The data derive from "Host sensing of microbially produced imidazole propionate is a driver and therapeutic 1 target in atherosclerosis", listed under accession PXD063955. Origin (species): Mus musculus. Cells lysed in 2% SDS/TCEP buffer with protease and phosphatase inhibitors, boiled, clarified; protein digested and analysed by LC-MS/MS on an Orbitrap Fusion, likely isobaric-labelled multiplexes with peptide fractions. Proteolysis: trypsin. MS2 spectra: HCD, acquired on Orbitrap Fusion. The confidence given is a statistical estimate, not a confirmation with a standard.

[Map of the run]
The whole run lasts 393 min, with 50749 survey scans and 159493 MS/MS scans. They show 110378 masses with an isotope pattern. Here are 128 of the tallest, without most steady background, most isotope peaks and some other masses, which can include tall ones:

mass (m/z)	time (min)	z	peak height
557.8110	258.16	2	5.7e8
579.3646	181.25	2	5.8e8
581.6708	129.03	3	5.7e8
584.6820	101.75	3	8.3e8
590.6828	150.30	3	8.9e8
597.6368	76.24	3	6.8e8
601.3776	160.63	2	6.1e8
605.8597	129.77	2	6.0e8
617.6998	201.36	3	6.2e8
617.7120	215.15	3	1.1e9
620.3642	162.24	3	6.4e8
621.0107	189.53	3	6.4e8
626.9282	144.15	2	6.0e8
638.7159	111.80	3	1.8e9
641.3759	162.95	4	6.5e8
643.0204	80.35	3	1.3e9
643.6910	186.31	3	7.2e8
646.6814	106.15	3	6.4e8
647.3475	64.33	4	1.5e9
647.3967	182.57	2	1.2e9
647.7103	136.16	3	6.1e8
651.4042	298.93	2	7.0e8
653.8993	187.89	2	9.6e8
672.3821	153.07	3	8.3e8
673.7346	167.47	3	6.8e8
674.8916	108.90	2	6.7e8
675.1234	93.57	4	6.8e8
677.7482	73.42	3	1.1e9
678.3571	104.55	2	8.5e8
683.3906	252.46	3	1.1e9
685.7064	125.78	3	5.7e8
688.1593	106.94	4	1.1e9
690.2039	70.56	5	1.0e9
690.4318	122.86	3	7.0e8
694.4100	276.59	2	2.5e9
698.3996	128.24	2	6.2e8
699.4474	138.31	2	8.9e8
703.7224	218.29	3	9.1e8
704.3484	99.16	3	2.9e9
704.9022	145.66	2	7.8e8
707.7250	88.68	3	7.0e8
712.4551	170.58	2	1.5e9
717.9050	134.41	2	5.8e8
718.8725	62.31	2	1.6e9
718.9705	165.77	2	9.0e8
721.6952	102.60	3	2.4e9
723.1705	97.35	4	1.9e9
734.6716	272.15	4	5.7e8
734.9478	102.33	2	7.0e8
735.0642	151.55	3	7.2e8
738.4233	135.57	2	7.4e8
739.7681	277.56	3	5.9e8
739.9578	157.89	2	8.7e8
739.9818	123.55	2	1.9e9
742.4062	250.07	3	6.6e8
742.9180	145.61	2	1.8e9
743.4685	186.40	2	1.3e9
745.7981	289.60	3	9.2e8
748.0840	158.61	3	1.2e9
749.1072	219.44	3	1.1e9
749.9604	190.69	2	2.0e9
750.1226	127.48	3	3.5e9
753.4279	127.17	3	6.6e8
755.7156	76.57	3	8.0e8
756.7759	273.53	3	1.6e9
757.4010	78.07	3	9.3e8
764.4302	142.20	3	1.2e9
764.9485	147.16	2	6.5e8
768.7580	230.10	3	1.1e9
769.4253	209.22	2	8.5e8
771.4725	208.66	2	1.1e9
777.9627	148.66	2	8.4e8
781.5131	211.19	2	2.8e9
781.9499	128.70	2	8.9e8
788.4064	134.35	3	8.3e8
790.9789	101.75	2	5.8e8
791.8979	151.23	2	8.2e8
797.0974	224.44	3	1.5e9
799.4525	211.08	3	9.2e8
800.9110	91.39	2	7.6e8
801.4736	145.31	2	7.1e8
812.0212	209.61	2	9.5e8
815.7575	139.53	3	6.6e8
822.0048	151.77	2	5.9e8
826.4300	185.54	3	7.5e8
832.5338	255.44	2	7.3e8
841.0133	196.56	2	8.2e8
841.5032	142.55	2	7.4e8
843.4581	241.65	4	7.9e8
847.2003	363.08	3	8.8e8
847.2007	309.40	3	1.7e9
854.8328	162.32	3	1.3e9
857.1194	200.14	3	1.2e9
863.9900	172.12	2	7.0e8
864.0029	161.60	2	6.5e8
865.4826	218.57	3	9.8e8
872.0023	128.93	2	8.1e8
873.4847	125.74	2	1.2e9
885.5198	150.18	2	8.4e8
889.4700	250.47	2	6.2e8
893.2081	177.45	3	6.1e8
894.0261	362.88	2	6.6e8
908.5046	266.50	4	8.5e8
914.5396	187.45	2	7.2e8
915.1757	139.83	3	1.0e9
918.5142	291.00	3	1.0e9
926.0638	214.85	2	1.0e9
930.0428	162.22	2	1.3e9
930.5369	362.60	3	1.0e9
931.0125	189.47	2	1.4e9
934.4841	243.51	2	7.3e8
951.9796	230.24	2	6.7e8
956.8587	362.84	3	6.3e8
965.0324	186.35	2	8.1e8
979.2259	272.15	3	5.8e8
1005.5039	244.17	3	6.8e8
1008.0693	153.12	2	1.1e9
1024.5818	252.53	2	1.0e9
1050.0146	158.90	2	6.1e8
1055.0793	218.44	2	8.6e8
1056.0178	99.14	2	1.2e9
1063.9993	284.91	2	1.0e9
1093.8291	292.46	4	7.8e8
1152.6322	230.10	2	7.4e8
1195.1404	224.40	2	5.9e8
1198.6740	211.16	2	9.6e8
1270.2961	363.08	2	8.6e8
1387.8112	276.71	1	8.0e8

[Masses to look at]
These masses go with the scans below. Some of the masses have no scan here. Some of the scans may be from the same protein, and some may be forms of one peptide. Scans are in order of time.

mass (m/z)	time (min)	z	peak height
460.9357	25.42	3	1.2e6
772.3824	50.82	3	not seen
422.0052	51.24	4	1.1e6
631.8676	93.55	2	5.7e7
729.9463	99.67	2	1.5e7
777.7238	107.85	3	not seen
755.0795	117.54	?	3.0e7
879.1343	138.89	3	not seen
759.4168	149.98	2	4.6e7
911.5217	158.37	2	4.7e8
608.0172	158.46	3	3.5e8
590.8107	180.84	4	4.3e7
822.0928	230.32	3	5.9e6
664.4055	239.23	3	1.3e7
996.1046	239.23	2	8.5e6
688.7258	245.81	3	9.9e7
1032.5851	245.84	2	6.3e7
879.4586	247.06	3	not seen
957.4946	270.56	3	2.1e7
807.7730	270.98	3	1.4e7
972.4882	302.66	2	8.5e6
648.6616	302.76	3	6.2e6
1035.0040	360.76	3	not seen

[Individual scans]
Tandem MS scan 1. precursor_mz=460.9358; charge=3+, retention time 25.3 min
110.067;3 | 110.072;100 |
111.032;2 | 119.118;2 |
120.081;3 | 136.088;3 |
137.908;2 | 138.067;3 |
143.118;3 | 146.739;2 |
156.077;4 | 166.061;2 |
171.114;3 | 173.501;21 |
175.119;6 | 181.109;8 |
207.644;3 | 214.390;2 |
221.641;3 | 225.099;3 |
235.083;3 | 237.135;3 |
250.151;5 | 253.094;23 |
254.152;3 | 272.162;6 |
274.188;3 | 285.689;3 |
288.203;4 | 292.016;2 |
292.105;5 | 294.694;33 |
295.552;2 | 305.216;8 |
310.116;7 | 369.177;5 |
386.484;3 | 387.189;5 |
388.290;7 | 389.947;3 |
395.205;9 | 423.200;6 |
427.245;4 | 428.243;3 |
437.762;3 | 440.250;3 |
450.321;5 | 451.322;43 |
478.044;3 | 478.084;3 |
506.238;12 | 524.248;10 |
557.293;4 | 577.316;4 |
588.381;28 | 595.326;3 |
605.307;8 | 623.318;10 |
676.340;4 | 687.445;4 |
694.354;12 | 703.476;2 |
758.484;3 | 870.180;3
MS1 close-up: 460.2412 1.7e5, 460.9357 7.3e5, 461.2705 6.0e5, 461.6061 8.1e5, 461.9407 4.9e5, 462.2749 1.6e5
Peptide call: HDGITVAVHK[TMTpro]
Confidence: near certain, 99%
From: Ragulator complex protein LAMTOR5 (Lamtor5, Q9D1L9)
Annotated peaks: Imm-H at 110.07, internal GI-CO at 143.12, internal GI at 171.11, a(2) at 225.10, b(2)-H2O at 235.08, internal VH at 237.14, b(2) at 253.09, internal GIT-H2O at 254.15, internal GIT at 272.16, b(3)-H2O at 292.11, y(2)++ at 294.69, tag ion at 305.22, b(3) at 310.12, internal DGIT at 387.19, a(4) at 395.21, b(4) at 423.20, y(1) at 451.32, b(5)-H2O at 506.24, b(5) at 524.25, y(2) at 588.38, a(6) at 595.33, b(6)-H2O at 605.31, b(6) at 623.32, b(7)-H2O at 676.34, y(3) at 687.45, b(7) at 694.35, y(4) at 758.48

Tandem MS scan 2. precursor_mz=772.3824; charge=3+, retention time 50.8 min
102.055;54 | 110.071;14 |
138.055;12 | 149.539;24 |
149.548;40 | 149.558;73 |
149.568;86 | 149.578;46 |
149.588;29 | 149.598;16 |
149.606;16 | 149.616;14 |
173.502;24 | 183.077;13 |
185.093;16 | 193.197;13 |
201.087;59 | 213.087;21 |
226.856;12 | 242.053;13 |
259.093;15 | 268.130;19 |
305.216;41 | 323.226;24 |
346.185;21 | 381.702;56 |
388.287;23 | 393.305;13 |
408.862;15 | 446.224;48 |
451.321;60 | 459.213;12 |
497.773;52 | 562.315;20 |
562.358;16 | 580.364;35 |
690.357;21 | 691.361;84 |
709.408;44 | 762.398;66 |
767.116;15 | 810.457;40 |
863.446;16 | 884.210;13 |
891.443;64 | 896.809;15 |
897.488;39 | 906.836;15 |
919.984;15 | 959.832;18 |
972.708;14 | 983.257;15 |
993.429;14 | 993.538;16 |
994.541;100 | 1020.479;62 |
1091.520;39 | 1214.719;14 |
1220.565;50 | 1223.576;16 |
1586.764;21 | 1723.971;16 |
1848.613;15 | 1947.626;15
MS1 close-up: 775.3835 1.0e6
Peptide call: [TMTpro]-EQEAEEAETPSTEEK[TMTpro]
Confidence: near certain, 99%
From: m7GpppX diphosphatase (Dcps, Q9DAR7)
Annotated peaks: Imm-E at 102.06, tag ion at 305.22, y(1) at 451.32, y(6)++ at 497.77, b(2) at 562.32, y(2)-H2O at 562.36, y(2) at 580.36, b(3) at 691.36, y(3) at 709.41, b(4) at 762.40, y(4) at 810.46, a(5) at 863.45, b(5) at 891.44, y(5) at 897.49, y(6) at 994.54, b(6) at 1020.48, b(7) at 1091.52, b(8) at 1220.57

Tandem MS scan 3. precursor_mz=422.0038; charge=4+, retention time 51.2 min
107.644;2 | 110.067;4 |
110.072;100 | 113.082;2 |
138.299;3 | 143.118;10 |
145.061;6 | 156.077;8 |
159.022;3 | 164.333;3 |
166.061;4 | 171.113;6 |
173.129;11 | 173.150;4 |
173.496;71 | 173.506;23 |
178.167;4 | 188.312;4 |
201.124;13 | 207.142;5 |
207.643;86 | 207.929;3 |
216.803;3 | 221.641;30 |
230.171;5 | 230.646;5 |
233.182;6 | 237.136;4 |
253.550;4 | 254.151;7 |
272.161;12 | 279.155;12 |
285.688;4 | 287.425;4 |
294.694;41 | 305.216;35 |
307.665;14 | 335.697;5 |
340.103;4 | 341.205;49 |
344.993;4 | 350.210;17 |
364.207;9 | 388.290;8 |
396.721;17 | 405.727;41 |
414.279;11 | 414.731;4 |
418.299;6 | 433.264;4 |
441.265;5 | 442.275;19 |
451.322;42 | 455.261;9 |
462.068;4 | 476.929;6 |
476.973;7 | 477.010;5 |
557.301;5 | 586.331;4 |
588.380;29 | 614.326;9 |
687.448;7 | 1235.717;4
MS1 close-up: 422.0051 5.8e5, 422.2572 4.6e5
Relative to scan 1, the neutral mass is about 304.20 Da heavier. Shared peaks include that scan's y(1), y(2), y(2)++ and y(3). Moved by the same mass: scan 1's b(2) to 557.30, b(3) to 614.33.
Peptide call: [TMTpro]-HDGITVAVHK[TMTpro]
Confidence: near certain, 99%
From: Ragulator complex protein LAMTOR5 (Lamtor5, Q9D1L9)
Annotated peaks: Imm-H at 110.07, internal GI-CO at 143.12, internal GI at 171.11, internal TV-CO at 173.13, internal TV at 201.12, b(1)++ at 221.64, internal VH at 237.14, internal GIT-H2O at 254.15, internal GIT at 272.16, b(2)++ at 279.16, y(2)++ at 294.69, tag ion at 305.22, b(3)++ at 307.67, b(4)++ at 364.21, b(5)-H2O++ at 405.73, a(1) at 414.28, b(5)++ at 414.73, b(1) at 442.28, y(1) at 451.32, b(6)-H2O++ at 455.26, b(2) at 557.30, a(3) at 586.33, y(2) at 588.38, b(3) at 614.33, y(3) at 687.45

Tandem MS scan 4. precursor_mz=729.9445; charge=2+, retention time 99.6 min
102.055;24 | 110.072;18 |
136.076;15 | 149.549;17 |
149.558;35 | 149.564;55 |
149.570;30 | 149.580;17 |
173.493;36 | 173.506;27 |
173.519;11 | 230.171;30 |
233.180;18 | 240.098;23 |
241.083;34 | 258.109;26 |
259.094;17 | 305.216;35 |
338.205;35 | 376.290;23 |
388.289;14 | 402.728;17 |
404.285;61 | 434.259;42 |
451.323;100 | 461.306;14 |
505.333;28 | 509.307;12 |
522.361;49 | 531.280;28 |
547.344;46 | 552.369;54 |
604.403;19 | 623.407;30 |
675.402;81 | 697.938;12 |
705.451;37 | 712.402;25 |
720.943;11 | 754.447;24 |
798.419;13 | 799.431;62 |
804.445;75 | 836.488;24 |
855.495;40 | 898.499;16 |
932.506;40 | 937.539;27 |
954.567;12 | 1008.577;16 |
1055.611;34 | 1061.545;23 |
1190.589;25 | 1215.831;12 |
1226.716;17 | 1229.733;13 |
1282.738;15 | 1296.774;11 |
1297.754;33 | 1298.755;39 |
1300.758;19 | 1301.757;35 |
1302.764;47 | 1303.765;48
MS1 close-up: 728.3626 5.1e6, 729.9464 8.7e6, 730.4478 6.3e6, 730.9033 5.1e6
Peptide call: [TMTpro]-VTVTMTAK[TMTpro]
Confidence: near certain, 99%
From: Profilin-1 (Pfn1, P62962)
Annotated peaks: tag ion at 305.22, a(1) at 376.29, b(1) at 404.29, y(1) at 451.32, b(2) at 505.33, y(2) at 522.36, b(3) at 604.40, y(3) at 623.41, b(4) at 705.45, parent-H2O++ at 720.94, y(4) at 754.45, b(5) at 836.49, y(5) at 855.50, b(6) at 937.54, y(6) at 954.57, b(7) at 1008.58, y(7) at 1055.61

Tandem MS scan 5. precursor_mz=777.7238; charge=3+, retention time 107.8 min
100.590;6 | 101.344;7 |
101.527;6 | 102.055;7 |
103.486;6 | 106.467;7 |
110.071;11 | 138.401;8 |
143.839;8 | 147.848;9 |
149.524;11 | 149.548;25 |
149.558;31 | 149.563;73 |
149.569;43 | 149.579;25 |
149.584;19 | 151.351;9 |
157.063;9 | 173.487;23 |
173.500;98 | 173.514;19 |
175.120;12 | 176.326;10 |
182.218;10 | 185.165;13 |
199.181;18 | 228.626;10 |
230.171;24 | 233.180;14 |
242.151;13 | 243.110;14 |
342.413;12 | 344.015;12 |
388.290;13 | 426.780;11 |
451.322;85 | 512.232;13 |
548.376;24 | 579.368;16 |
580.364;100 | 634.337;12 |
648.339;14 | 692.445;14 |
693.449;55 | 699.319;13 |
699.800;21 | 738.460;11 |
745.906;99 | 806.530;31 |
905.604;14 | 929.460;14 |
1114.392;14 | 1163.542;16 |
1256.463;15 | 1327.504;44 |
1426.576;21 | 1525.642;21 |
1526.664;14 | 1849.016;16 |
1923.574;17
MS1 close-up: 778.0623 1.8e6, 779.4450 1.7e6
Peptide call: VNEDSGDTHGEDAVVILEK[TMTpro]
Confidence: very likely, 90%
From: m7GpppX diphosphatase (Dcps, Q9DAR7)
Annotated peaks: Imm-E at 102.06, Imm-H at 110.07, y(1) at 451.32, y(2) at 580.36, y(3) at 693.45, y(4) at 806.53, y(5) at 905.60, b(12) at 1256.46, b(13) at 1327.50, b(14) at 1426.58, b(15) at 1525.64

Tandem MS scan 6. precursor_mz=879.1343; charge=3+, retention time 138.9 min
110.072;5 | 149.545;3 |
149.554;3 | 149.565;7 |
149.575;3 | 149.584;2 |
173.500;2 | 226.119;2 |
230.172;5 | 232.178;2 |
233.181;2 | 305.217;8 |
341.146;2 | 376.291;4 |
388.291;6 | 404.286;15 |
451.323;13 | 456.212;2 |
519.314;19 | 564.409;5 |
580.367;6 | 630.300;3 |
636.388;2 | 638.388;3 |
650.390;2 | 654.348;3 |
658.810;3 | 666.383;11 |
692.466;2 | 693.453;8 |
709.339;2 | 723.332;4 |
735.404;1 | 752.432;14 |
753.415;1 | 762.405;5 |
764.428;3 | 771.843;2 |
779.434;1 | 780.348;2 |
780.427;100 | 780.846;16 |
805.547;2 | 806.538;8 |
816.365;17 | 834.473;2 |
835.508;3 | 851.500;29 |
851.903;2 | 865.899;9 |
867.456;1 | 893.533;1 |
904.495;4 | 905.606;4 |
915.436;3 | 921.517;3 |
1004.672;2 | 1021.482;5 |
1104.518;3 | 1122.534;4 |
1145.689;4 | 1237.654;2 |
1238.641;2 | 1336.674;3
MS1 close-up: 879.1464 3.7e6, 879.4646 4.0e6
Relative to scan 5, this peptide measures about 304.23 Da heavier. Shared peaks include that scan's y(1), y(2), y(3), y(4) and y(5).
Peptide call: [TMTpro]-VNEDSGDTHGEDAVVILEK[TMTpro]
Confidence: very likely, 90%
From: m7GpppX diphosphatase (Dcps, Q9DAR7)
Annotated peaks: Imm-H at 110.07, tag ion at 305.22, a(1) at 376.29, b(1) at 404.29, y(1) at 451.32, y(2) at 580.37, b(9)++ at 630.30, b(10)++ at 658.81, y(3) at 693.45, b(11)++ at 723.33, b(4) at 762.41, b(12)-H2O++ at 771.84, b(12)++ at 780.85, y(4) at 806.54, b(13)++ at 816.37, b(14)++ at 865.90, y(5) at 905.61, b(15)++ at 915.44, y(6) at 1004.67, b(7) at 1021.48, b(8)-H2O at 1104.52, b(8) at 1122.53

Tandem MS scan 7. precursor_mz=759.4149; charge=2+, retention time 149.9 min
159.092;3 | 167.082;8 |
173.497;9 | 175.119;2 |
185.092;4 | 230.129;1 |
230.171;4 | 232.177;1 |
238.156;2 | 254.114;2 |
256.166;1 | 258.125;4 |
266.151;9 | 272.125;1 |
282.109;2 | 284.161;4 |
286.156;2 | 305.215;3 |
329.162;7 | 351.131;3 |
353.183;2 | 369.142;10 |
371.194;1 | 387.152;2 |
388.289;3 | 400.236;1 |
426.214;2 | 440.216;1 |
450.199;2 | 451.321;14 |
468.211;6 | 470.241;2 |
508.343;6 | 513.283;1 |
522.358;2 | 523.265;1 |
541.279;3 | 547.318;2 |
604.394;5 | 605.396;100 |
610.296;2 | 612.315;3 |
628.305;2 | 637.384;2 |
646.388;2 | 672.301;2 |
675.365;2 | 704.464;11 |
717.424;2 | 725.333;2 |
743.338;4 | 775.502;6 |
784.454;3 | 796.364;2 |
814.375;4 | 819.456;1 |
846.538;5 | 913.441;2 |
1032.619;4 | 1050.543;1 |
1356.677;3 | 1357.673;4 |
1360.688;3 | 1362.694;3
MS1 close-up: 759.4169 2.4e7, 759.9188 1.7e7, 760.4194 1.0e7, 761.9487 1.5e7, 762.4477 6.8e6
Peptide call: DSPSVWAAVPGK[TMTpro]
Confidence: near certain, 99%
From: Profilin-1 (Pfn1, P62962)
Annotated peaks: Imm-W at 159.09, internal SP-H2O at 167.08, internal SP at 185.09, internal WA-CO at 230.13, internal WA at 258.13, internal PSV-H2O at 266.15, a(3) at 272.13, b(3)-H2O at 282.11, internal PSV at 284.16, internal VW at 286.16, tag ion at 305.22, internal WAA at 329.16, b(4)-H2O at 369.14, internal SPSV at 371.19, b(4) at 387.15, y(1) at 451.32, b(5)-H2O at 468.21, internal PSVW at 470.24, y(2) at 508.34, internal PSVWA at 541.28, y(3) at 605.40, internal PSVWAA at 612.32, b(6) at 672.30, y(4) at 704.46, b(7)-H2O at 725.33, b(7) at 743.34, y(5) at 775.50, b(8)-H2O at 796.36, b(8) at 814.38, y(6) at 846.54, b(9) at 913.44, y(7) at 1032.62

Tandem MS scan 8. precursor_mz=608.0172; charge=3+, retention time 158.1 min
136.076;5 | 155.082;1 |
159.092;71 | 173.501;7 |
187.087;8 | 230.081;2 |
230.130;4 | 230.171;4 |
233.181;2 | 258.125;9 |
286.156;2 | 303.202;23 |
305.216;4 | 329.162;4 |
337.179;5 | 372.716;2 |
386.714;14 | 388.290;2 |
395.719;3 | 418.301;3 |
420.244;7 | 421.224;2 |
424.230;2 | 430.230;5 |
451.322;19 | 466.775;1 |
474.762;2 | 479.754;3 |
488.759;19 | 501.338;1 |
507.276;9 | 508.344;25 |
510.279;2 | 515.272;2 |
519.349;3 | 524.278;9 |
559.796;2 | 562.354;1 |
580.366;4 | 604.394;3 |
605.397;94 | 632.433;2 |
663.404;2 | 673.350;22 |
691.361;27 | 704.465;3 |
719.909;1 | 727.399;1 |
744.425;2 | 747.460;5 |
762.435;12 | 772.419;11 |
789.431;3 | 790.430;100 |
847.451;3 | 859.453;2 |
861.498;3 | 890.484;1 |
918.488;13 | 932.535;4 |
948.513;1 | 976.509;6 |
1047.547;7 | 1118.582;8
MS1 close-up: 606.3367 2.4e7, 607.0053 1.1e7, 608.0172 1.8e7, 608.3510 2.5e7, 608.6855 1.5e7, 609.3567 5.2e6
Against scan 7, this peptide measures about 304.21 Da heavier. Recurring here: scan 7's y(1), y(2), y(3) and y(4). Moved by the same mass: scan 7's b(4) to 691.36, b(6) to 976.51, b(7) to 1047.55, b(8) to 1118.58.
Peptide call: [TMTpro]-DSPSVWAAVPGK[TMTpro]
Confidence: near certain, 99%
From: Profilin-1 (Pfn1, P62962)
Annotated peaks: internal PG at 155.08, Imm-W at 159.09, internal WA-CO at 230.13, internal WA at 258.13, internal VW at 286.16, y(3)++ at 303.20, tag ion at 305.22, internal WAA at 329.16, b(1) at 420.24, y(1) at 451.32, b(2) at 507.28, y(2) at 508.34, y(3) at 605.40, b(4)-H2O at 673.35, b(4) at 691.36, y(4) at 704.47, a(5) at 762.44, b(5)-H2O at 772.42, b(5) at 790.43, a(6) at 948.51, b(6) at 976.51, b(7) at 1047.55, b(8) at 1118.58

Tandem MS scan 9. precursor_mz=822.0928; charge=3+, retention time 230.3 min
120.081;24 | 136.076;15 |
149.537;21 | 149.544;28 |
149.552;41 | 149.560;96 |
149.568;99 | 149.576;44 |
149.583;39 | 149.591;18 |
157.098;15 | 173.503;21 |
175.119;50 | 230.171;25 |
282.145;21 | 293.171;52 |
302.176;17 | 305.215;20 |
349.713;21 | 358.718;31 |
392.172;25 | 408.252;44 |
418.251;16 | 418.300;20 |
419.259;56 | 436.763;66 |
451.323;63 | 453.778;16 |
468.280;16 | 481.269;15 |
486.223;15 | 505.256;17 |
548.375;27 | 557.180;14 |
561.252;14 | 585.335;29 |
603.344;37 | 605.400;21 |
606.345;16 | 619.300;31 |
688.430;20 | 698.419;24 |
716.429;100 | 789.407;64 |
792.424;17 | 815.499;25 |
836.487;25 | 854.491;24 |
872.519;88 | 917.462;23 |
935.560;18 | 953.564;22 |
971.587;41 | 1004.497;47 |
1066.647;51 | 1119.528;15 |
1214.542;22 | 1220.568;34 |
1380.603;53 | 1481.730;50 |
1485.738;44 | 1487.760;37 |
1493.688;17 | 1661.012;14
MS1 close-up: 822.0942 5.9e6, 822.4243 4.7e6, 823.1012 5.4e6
Peptide call: [TMTpro]-NPSIVGVLC[Carbamidomethyl]TDSQGLNLGC[Carbamidomethyl]R
Confidence: near certain, 99%
From: Ragulator complex protein LAMTOR5 (Lamtor5, Q9D1L9)
Annotated peaks: internal VG at 157.10, y(1) at 175.12, tag ion at 305.22, y(3) at 392.17, b(1) at 419.26, y(4) at 505.26, b(3)-H2O at 585.34, b(3) at 603.34, y(5) at 619.30, a(4) at 688.43, b(4)-H2O at 698.42, b(4) at 716.43, y(7) at 789.41, b(5) at 815.50, b(6) at 872.52, y(8) at 917.46, b(7) at 971.59, y(9) at 1004.50, y(10) at 1119.53, y(11) at 1220.57, y(12) at 1380.60, y(13) at 1493.69

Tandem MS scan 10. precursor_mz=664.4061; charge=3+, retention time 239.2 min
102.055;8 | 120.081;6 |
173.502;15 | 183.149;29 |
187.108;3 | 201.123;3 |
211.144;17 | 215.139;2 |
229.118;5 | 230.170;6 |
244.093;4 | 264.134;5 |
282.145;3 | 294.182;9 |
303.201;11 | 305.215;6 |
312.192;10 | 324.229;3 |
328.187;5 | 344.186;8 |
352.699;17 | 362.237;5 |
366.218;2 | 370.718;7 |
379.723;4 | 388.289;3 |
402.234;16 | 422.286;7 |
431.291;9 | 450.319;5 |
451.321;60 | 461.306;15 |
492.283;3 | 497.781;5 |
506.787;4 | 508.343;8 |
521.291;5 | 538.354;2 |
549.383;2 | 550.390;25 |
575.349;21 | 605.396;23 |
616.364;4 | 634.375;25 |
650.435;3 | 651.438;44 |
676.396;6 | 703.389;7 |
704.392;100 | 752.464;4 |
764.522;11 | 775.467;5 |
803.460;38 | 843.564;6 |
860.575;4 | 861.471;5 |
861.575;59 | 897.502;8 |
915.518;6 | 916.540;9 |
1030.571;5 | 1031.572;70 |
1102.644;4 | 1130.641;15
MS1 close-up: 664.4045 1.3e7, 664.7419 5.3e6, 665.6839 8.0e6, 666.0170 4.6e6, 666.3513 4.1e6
Peptide call: [TMTpro]-GVNEVLDVPLTVK[TMTpro]
Confidence: near certain, 99%
From: tRNA-dihydrouridine(47) synthase [NAD(P)(+)] (Dus3l, A0A0R4IZY9)
Annotated peaks: Imm-E at 102.06, internal PL-CO at 183.15, internal TV at 201.12, internal PL at 211.14, internal LT at 215.14, internal EV at 229.12, internal NE at 244.09, internal PLT-H2O at 294.18, tag ion at 305.22, internal PLT at 312.19, internal VLD at 328.19, b(1) at 362.24, y(5)-H2O++ at 422.29, y(5)++ at 431.29, y(1) at 451.32, b(2) at 461.31, y(2) at 550.39, b(3) at 575.35, y(3) at 651.44, a(4) at 676.40, b(4) at 704.39, y(4) at 764.52, a(5) at 775.47, b(5) at 803.46, y(5)-H2O at 843.56, y(5) at 861.58, b(6) at 916.54, b(7) at 1031.57, a(8) at 1102.64, b(8) at 1130.64

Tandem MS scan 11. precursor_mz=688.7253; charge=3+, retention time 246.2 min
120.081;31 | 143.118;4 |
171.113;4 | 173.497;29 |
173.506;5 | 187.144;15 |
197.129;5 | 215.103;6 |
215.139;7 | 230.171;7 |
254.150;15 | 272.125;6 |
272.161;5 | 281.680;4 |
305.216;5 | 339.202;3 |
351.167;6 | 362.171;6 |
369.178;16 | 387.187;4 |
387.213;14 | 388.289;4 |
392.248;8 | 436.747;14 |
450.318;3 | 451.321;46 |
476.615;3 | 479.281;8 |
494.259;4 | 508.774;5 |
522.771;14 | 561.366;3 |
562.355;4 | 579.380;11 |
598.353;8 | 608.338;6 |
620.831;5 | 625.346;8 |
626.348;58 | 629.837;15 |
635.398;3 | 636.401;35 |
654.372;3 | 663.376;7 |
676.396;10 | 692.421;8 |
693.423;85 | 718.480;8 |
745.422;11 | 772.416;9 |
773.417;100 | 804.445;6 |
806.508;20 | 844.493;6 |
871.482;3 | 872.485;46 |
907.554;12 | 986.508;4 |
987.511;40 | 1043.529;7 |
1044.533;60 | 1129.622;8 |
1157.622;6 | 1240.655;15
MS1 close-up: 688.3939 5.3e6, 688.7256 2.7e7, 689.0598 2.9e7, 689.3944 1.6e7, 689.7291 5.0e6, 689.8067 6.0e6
Peptide call: [TMTpro]-SSFFVN[Deamidated]GLTLGGQK[TMTpro]
Confidence: near certain, 99%
From: Profilin-1 (Pfn1, P62962)
Annotated peaks: Imm-F at 120.08, internal GL-CO at 143.12, internal GL at 171.11, internal LT-CO at 187.14, internal LT-H2O at 197.13, internal VN[Deamidated] at 215.10, internal LT at 215.14, internal GLT-H2O at 254.15, internal VN[Deamidated]G at 272.13, internal GLT at 272.16, y(2)-NH3++ at 281.68, tag ion at 305.22, internal FVN[Deamidated] at 362.17, internal N[Deamidated]GLT at 387.19, b(1) at 392.25, y(1) at 451.32, b(2) at 479.28, y(2)-H2O at 561.37, y(2)-NH3 at 562.36, y(2) at 579.38, a(3) at 598.35, b(3)-H2O at 608.34, b(3) at 626.35, y(3) at 636.40, y(4)-NH3 at 676.40, y(4) at 693.42, a(4) at 745.42, b(4) at 773.42, y(5) at 806.51, a(5) at 844.49, b(5) at 872.49, y(6) at 907.55, b(6) at 987.51, b(7) at 1044.53, a(8) at 1129.62, b(8) at 1157.62, b(9)-H2O at 1240.66

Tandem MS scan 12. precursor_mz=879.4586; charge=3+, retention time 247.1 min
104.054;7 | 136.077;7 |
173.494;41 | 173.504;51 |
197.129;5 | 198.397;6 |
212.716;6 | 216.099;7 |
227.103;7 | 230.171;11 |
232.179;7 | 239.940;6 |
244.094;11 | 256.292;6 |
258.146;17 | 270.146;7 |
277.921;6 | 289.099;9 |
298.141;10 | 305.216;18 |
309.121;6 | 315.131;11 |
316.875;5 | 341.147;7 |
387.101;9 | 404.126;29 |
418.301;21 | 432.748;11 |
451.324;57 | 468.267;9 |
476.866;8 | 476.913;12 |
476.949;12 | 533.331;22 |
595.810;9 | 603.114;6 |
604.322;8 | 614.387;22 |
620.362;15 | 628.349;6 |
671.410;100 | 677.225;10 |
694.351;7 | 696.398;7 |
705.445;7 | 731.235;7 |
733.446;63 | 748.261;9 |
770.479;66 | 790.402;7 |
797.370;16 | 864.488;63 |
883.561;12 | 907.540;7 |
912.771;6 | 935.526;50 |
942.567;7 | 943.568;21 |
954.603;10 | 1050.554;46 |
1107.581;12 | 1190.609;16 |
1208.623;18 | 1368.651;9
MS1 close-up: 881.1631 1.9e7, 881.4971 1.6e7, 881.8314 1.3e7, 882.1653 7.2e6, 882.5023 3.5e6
Peptide call: [TMTpro]-IDSLMADGTC[Carbamidomethyl]QDAAIVGYK[TMTpro]
Confidence: near certain, 99%
From: Profilin-1 (Pfn1, P62962)
Annotated peaks: Imm-M at 104.05, Imm-Y at 136.08, internal QD-CO at 216.10, internal QD at 244.09, internal C[Carbamidomethyl]Q at 289.10, tag ion at 305.22, internal QDA at 315.13, internal C[Carbamidomethyl]QD at 404.13, b(1) at 418.30, y(1) at 451.32, b(2) at 533.33, y(2) at 614.39, b(3) at 620.36, y(3) at 671.41, b(4) at 733.45, y(4) at 770.48, b(5) at 864.49, y(5) at 883.56, b(6) at 935.53, y(6) at 954.60, b(7) at 1050.55, b(8) at 1107.58, b(9)-H2O at 1190.61, b(9) at 1208.62, b(10) at 1368.65

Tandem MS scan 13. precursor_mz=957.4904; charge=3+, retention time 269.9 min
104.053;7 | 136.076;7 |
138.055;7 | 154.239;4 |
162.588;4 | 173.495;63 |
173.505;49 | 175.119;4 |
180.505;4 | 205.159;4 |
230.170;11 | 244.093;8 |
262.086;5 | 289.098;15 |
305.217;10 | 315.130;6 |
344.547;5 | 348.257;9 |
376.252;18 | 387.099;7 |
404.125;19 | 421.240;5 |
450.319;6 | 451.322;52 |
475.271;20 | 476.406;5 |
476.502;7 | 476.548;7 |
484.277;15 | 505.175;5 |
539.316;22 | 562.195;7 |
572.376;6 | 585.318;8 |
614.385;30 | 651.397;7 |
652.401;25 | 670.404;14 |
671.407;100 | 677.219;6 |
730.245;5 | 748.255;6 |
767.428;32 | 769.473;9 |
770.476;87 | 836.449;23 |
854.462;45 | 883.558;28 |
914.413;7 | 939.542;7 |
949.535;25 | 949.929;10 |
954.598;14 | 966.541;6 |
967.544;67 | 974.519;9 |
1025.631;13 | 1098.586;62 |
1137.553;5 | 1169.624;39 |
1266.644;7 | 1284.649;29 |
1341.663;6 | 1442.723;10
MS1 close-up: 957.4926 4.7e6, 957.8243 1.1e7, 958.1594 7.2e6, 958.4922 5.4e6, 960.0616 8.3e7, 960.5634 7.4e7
Relative to scan 12, the neutral mass is about 234.10 Da heavier. The peaks in common include scan 12's y(1), y(2), y(3), y(4), y(5) and y(6). Moved by the same mass: that scan's b(1) to 652.40 (b(3) here), b(2) to 767.43 (b(4) here), b(3) to 854.46 (b(5) here), b(4) to 967.54 (b(6) here), b(5) to 1098.59 (b(7) here).
Peptide call: [TMTpro]-AYIDSLMADGTC[Carbamidomethyl]QDAAIVGYK[TMTpro]
Confidence: near certain, 99%
From: Profilin-1 (Pfn1, P62962)
Annotated peaks: Imm-M at 104.05, Imm-Y at 136.08, internal QD at 244.09, internal TC[Carbamidomethyl] at 262.09, internal C[Carbamidomethyl]Q at 289.10, tag ion at 305.22, internal QDA at 315.13, a(1) at 348.26, b(1) at 376.25, internal C[Carbamidomethyl]QD at 404.13, y(1) at 451.32, internal TC[Carbamidomethyl]QD at 505.18, b(2) at 539.32, y(2) at 614.39, b(3) at 652.40, y(3) at 671.41, b(4) at 767.43, y(4) at 770.48, b(5)-H2O at 836.45, b(5) at 854.46, y(5) at 883.56, b(6)-H2O at 949.54, y(6) at 954.60, b(6) at 967.54, y(7) at 1025.63, b(7) at 1098.59, b(8) at 1169.62, b(9)-H2O at 1266.64, b(9) at 1284.65, b(10) at 1341.66, b(11) at 1442.72

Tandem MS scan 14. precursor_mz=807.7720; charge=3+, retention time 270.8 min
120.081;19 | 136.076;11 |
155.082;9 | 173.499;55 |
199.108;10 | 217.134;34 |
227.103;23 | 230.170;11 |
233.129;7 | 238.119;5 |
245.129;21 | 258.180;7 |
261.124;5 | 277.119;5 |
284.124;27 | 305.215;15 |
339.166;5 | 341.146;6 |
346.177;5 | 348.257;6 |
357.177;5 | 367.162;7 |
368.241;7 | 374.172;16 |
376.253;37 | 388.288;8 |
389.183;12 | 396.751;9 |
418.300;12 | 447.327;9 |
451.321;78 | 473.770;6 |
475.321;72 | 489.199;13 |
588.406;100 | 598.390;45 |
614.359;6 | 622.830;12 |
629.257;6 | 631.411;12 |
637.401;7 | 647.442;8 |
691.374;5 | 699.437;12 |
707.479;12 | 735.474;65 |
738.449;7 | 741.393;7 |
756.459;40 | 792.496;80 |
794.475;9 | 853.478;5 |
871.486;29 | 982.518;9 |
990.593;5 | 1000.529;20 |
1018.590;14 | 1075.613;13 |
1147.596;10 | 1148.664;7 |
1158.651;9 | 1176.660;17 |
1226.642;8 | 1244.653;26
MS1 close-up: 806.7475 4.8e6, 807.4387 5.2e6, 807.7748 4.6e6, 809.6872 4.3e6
Peptide call: no confident match

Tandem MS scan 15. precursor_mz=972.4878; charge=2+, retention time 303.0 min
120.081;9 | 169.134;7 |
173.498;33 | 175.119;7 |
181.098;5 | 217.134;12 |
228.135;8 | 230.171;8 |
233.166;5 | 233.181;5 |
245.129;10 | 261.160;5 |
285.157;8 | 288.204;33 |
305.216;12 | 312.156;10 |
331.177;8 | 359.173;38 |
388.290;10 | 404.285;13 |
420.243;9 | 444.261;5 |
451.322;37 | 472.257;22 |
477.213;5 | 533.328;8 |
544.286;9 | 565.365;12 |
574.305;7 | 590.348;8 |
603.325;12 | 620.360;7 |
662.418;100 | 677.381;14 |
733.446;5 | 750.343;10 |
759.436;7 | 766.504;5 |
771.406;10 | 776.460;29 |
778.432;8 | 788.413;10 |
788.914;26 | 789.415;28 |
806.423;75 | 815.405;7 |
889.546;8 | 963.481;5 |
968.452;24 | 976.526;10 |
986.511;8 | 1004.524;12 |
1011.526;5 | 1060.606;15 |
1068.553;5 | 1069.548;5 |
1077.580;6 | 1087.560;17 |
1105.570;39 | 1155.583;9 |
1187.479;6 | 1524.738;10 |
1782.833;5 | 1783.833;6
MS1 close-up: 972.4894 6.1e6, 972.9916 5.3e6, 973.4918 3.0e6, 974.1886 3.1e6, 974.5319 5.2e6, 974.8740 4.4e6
Peptide call: [TMTpro]-DSLLQDGEFTMDLR
Confidence: very likely, 90%
From: Profilin-1 (Pfn1, P62962)
Annotated peaks: Imm-F at 120.08, y(1) at 175.12, y(2) at 288.20, tag ion at 305.22, b(1) at 420.24, b(3) at 620.36, b(4) at 733.45, parent-H2O++ at 963.48, y(8) at 968.45, b(6) at 976.53, y(13) at 1524.74

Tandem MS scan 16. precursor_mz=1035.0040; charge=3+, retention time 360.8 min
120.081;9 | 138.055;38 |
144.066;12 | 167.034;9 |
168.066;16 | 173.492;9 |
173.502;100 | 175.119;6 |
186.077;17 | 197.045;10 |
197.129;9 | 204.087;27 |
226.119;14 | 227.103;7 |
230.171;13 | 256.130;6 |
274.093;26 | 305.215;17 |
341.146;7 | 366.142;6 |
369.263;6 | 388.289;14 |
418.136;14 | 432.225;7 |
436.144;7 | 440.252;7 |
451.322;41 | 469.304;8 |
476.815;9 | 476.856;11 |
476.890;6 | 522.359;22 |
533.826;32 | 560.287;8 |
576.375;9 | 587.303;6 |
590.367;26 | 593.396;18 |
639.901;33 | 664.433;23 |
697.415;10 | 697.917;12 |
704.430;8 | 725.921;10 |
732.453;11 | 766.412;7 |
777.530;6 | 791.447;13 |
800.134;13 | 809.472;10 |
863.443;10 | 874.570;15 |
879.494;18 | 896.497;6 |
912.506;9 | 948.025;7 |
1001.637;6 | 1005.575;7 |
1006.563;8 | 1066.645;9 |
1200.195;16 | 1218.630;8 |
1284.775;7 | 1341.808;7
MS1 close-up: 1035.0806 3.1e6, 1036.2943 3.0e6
Peptide call: unknown

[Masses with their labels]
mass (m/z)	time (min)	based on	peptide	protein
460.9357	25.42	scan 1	HDGITVAVHK[TMTpro]	Lamtor5
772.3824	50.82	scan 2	[TMTpro]-EQEAEEAETPSTEEK[TMTpro]	Dcps
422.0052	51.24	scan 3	[TMTpro]-HDGITVAVHK[TMTpro]	Lamtor5
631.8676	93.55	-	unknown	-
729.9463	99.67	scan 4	[TMTpro]-VTVTMTAK[TMTpro]	Pfn1
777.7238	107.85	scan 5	VNEDSGDTHGEDAVVILEK[TMTpro]	Dcps
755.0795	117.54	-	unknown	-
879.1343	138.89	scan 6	[TMTpro]-VNEDSGDTHGEDAVVILEK[TMTpro]	Dcps
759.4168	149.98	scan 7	DSPSVWAAVPGK[TMTpro]	Pfn1
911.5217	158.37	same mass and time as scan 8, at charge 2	[TMTpro]-DSPSVWAAVPGK[TMTpro]	Pfn1
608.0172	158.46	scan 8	[TMTpro]-DSPSVWAAVPGK[TMTpro]	Pfn1
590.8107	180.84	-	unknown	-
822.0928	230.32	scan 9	[TMTpro]-NPSIVGVLC[Carbamidomethyl]TDSQGLNLGC[Carbamidomethyl]R	Lamtor5
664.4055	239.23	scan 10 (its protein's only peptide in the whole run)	[TMTpro]-GVNEVLDVPLTVK[TMTpro]	Dus3l (rests on one peptide)
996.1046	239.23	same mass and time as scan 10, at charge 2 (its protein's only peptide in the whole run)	[TMTpro]-GVNEVLDVPLTVK[TMTpro]	Dus3l (rests on one peptide)
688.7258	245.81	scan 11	[TMTpro]-SSFFVN[Deamidated]GLTLGGQK[TMTpro]	Pfn1
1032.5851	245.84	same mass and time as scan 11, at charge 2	[TMTpro]-SSFFVN[Deamidated]GLTLGGQK[TMTpro]	Pfn1
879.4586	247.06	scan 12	[TMTpro]-IDSLMADGTC[Carbamidomethyl]QDAAIVGYK[TMTpro]	Pfn1
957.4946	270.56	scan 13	[TMTpro]-AYIDSLMADGTC[Carbamidomethyl]QDAAIVGYK[TMTpro]	Pfn1
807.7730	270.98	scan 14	unknown	-
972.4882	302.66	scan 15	[TMTpro]-DSLLQDGEFTMDLR	Pfn1
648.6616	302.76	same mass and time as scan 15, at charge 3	[TMTpro]-DSLLQDGEFTMDLR	Pfn1
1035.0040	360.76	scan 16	unknown	-

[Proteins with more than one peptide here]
- Scans 1, 3 and 9: 2 peptides of Ragulator complex protein LAMTOR5 (Lamtor5, Q9D1L9). These scans cover residues 15-34 and 79-88 of its 91 residues.
- Scans 2, 5 and 6: 2 peptides of m7GpppX diphosphatase (Dcps, Q9DAR7). These scans cover residues 13-27 and 67-85 of its 338 residues.
- Scans 4, 7, 8, 11, 12, 13 and 15: 6 peptides of Profilin-1 (Pfn1, P62962). These scans cover residues 6-38, 57-70, 76-89 and 101-108 of its 140 residues.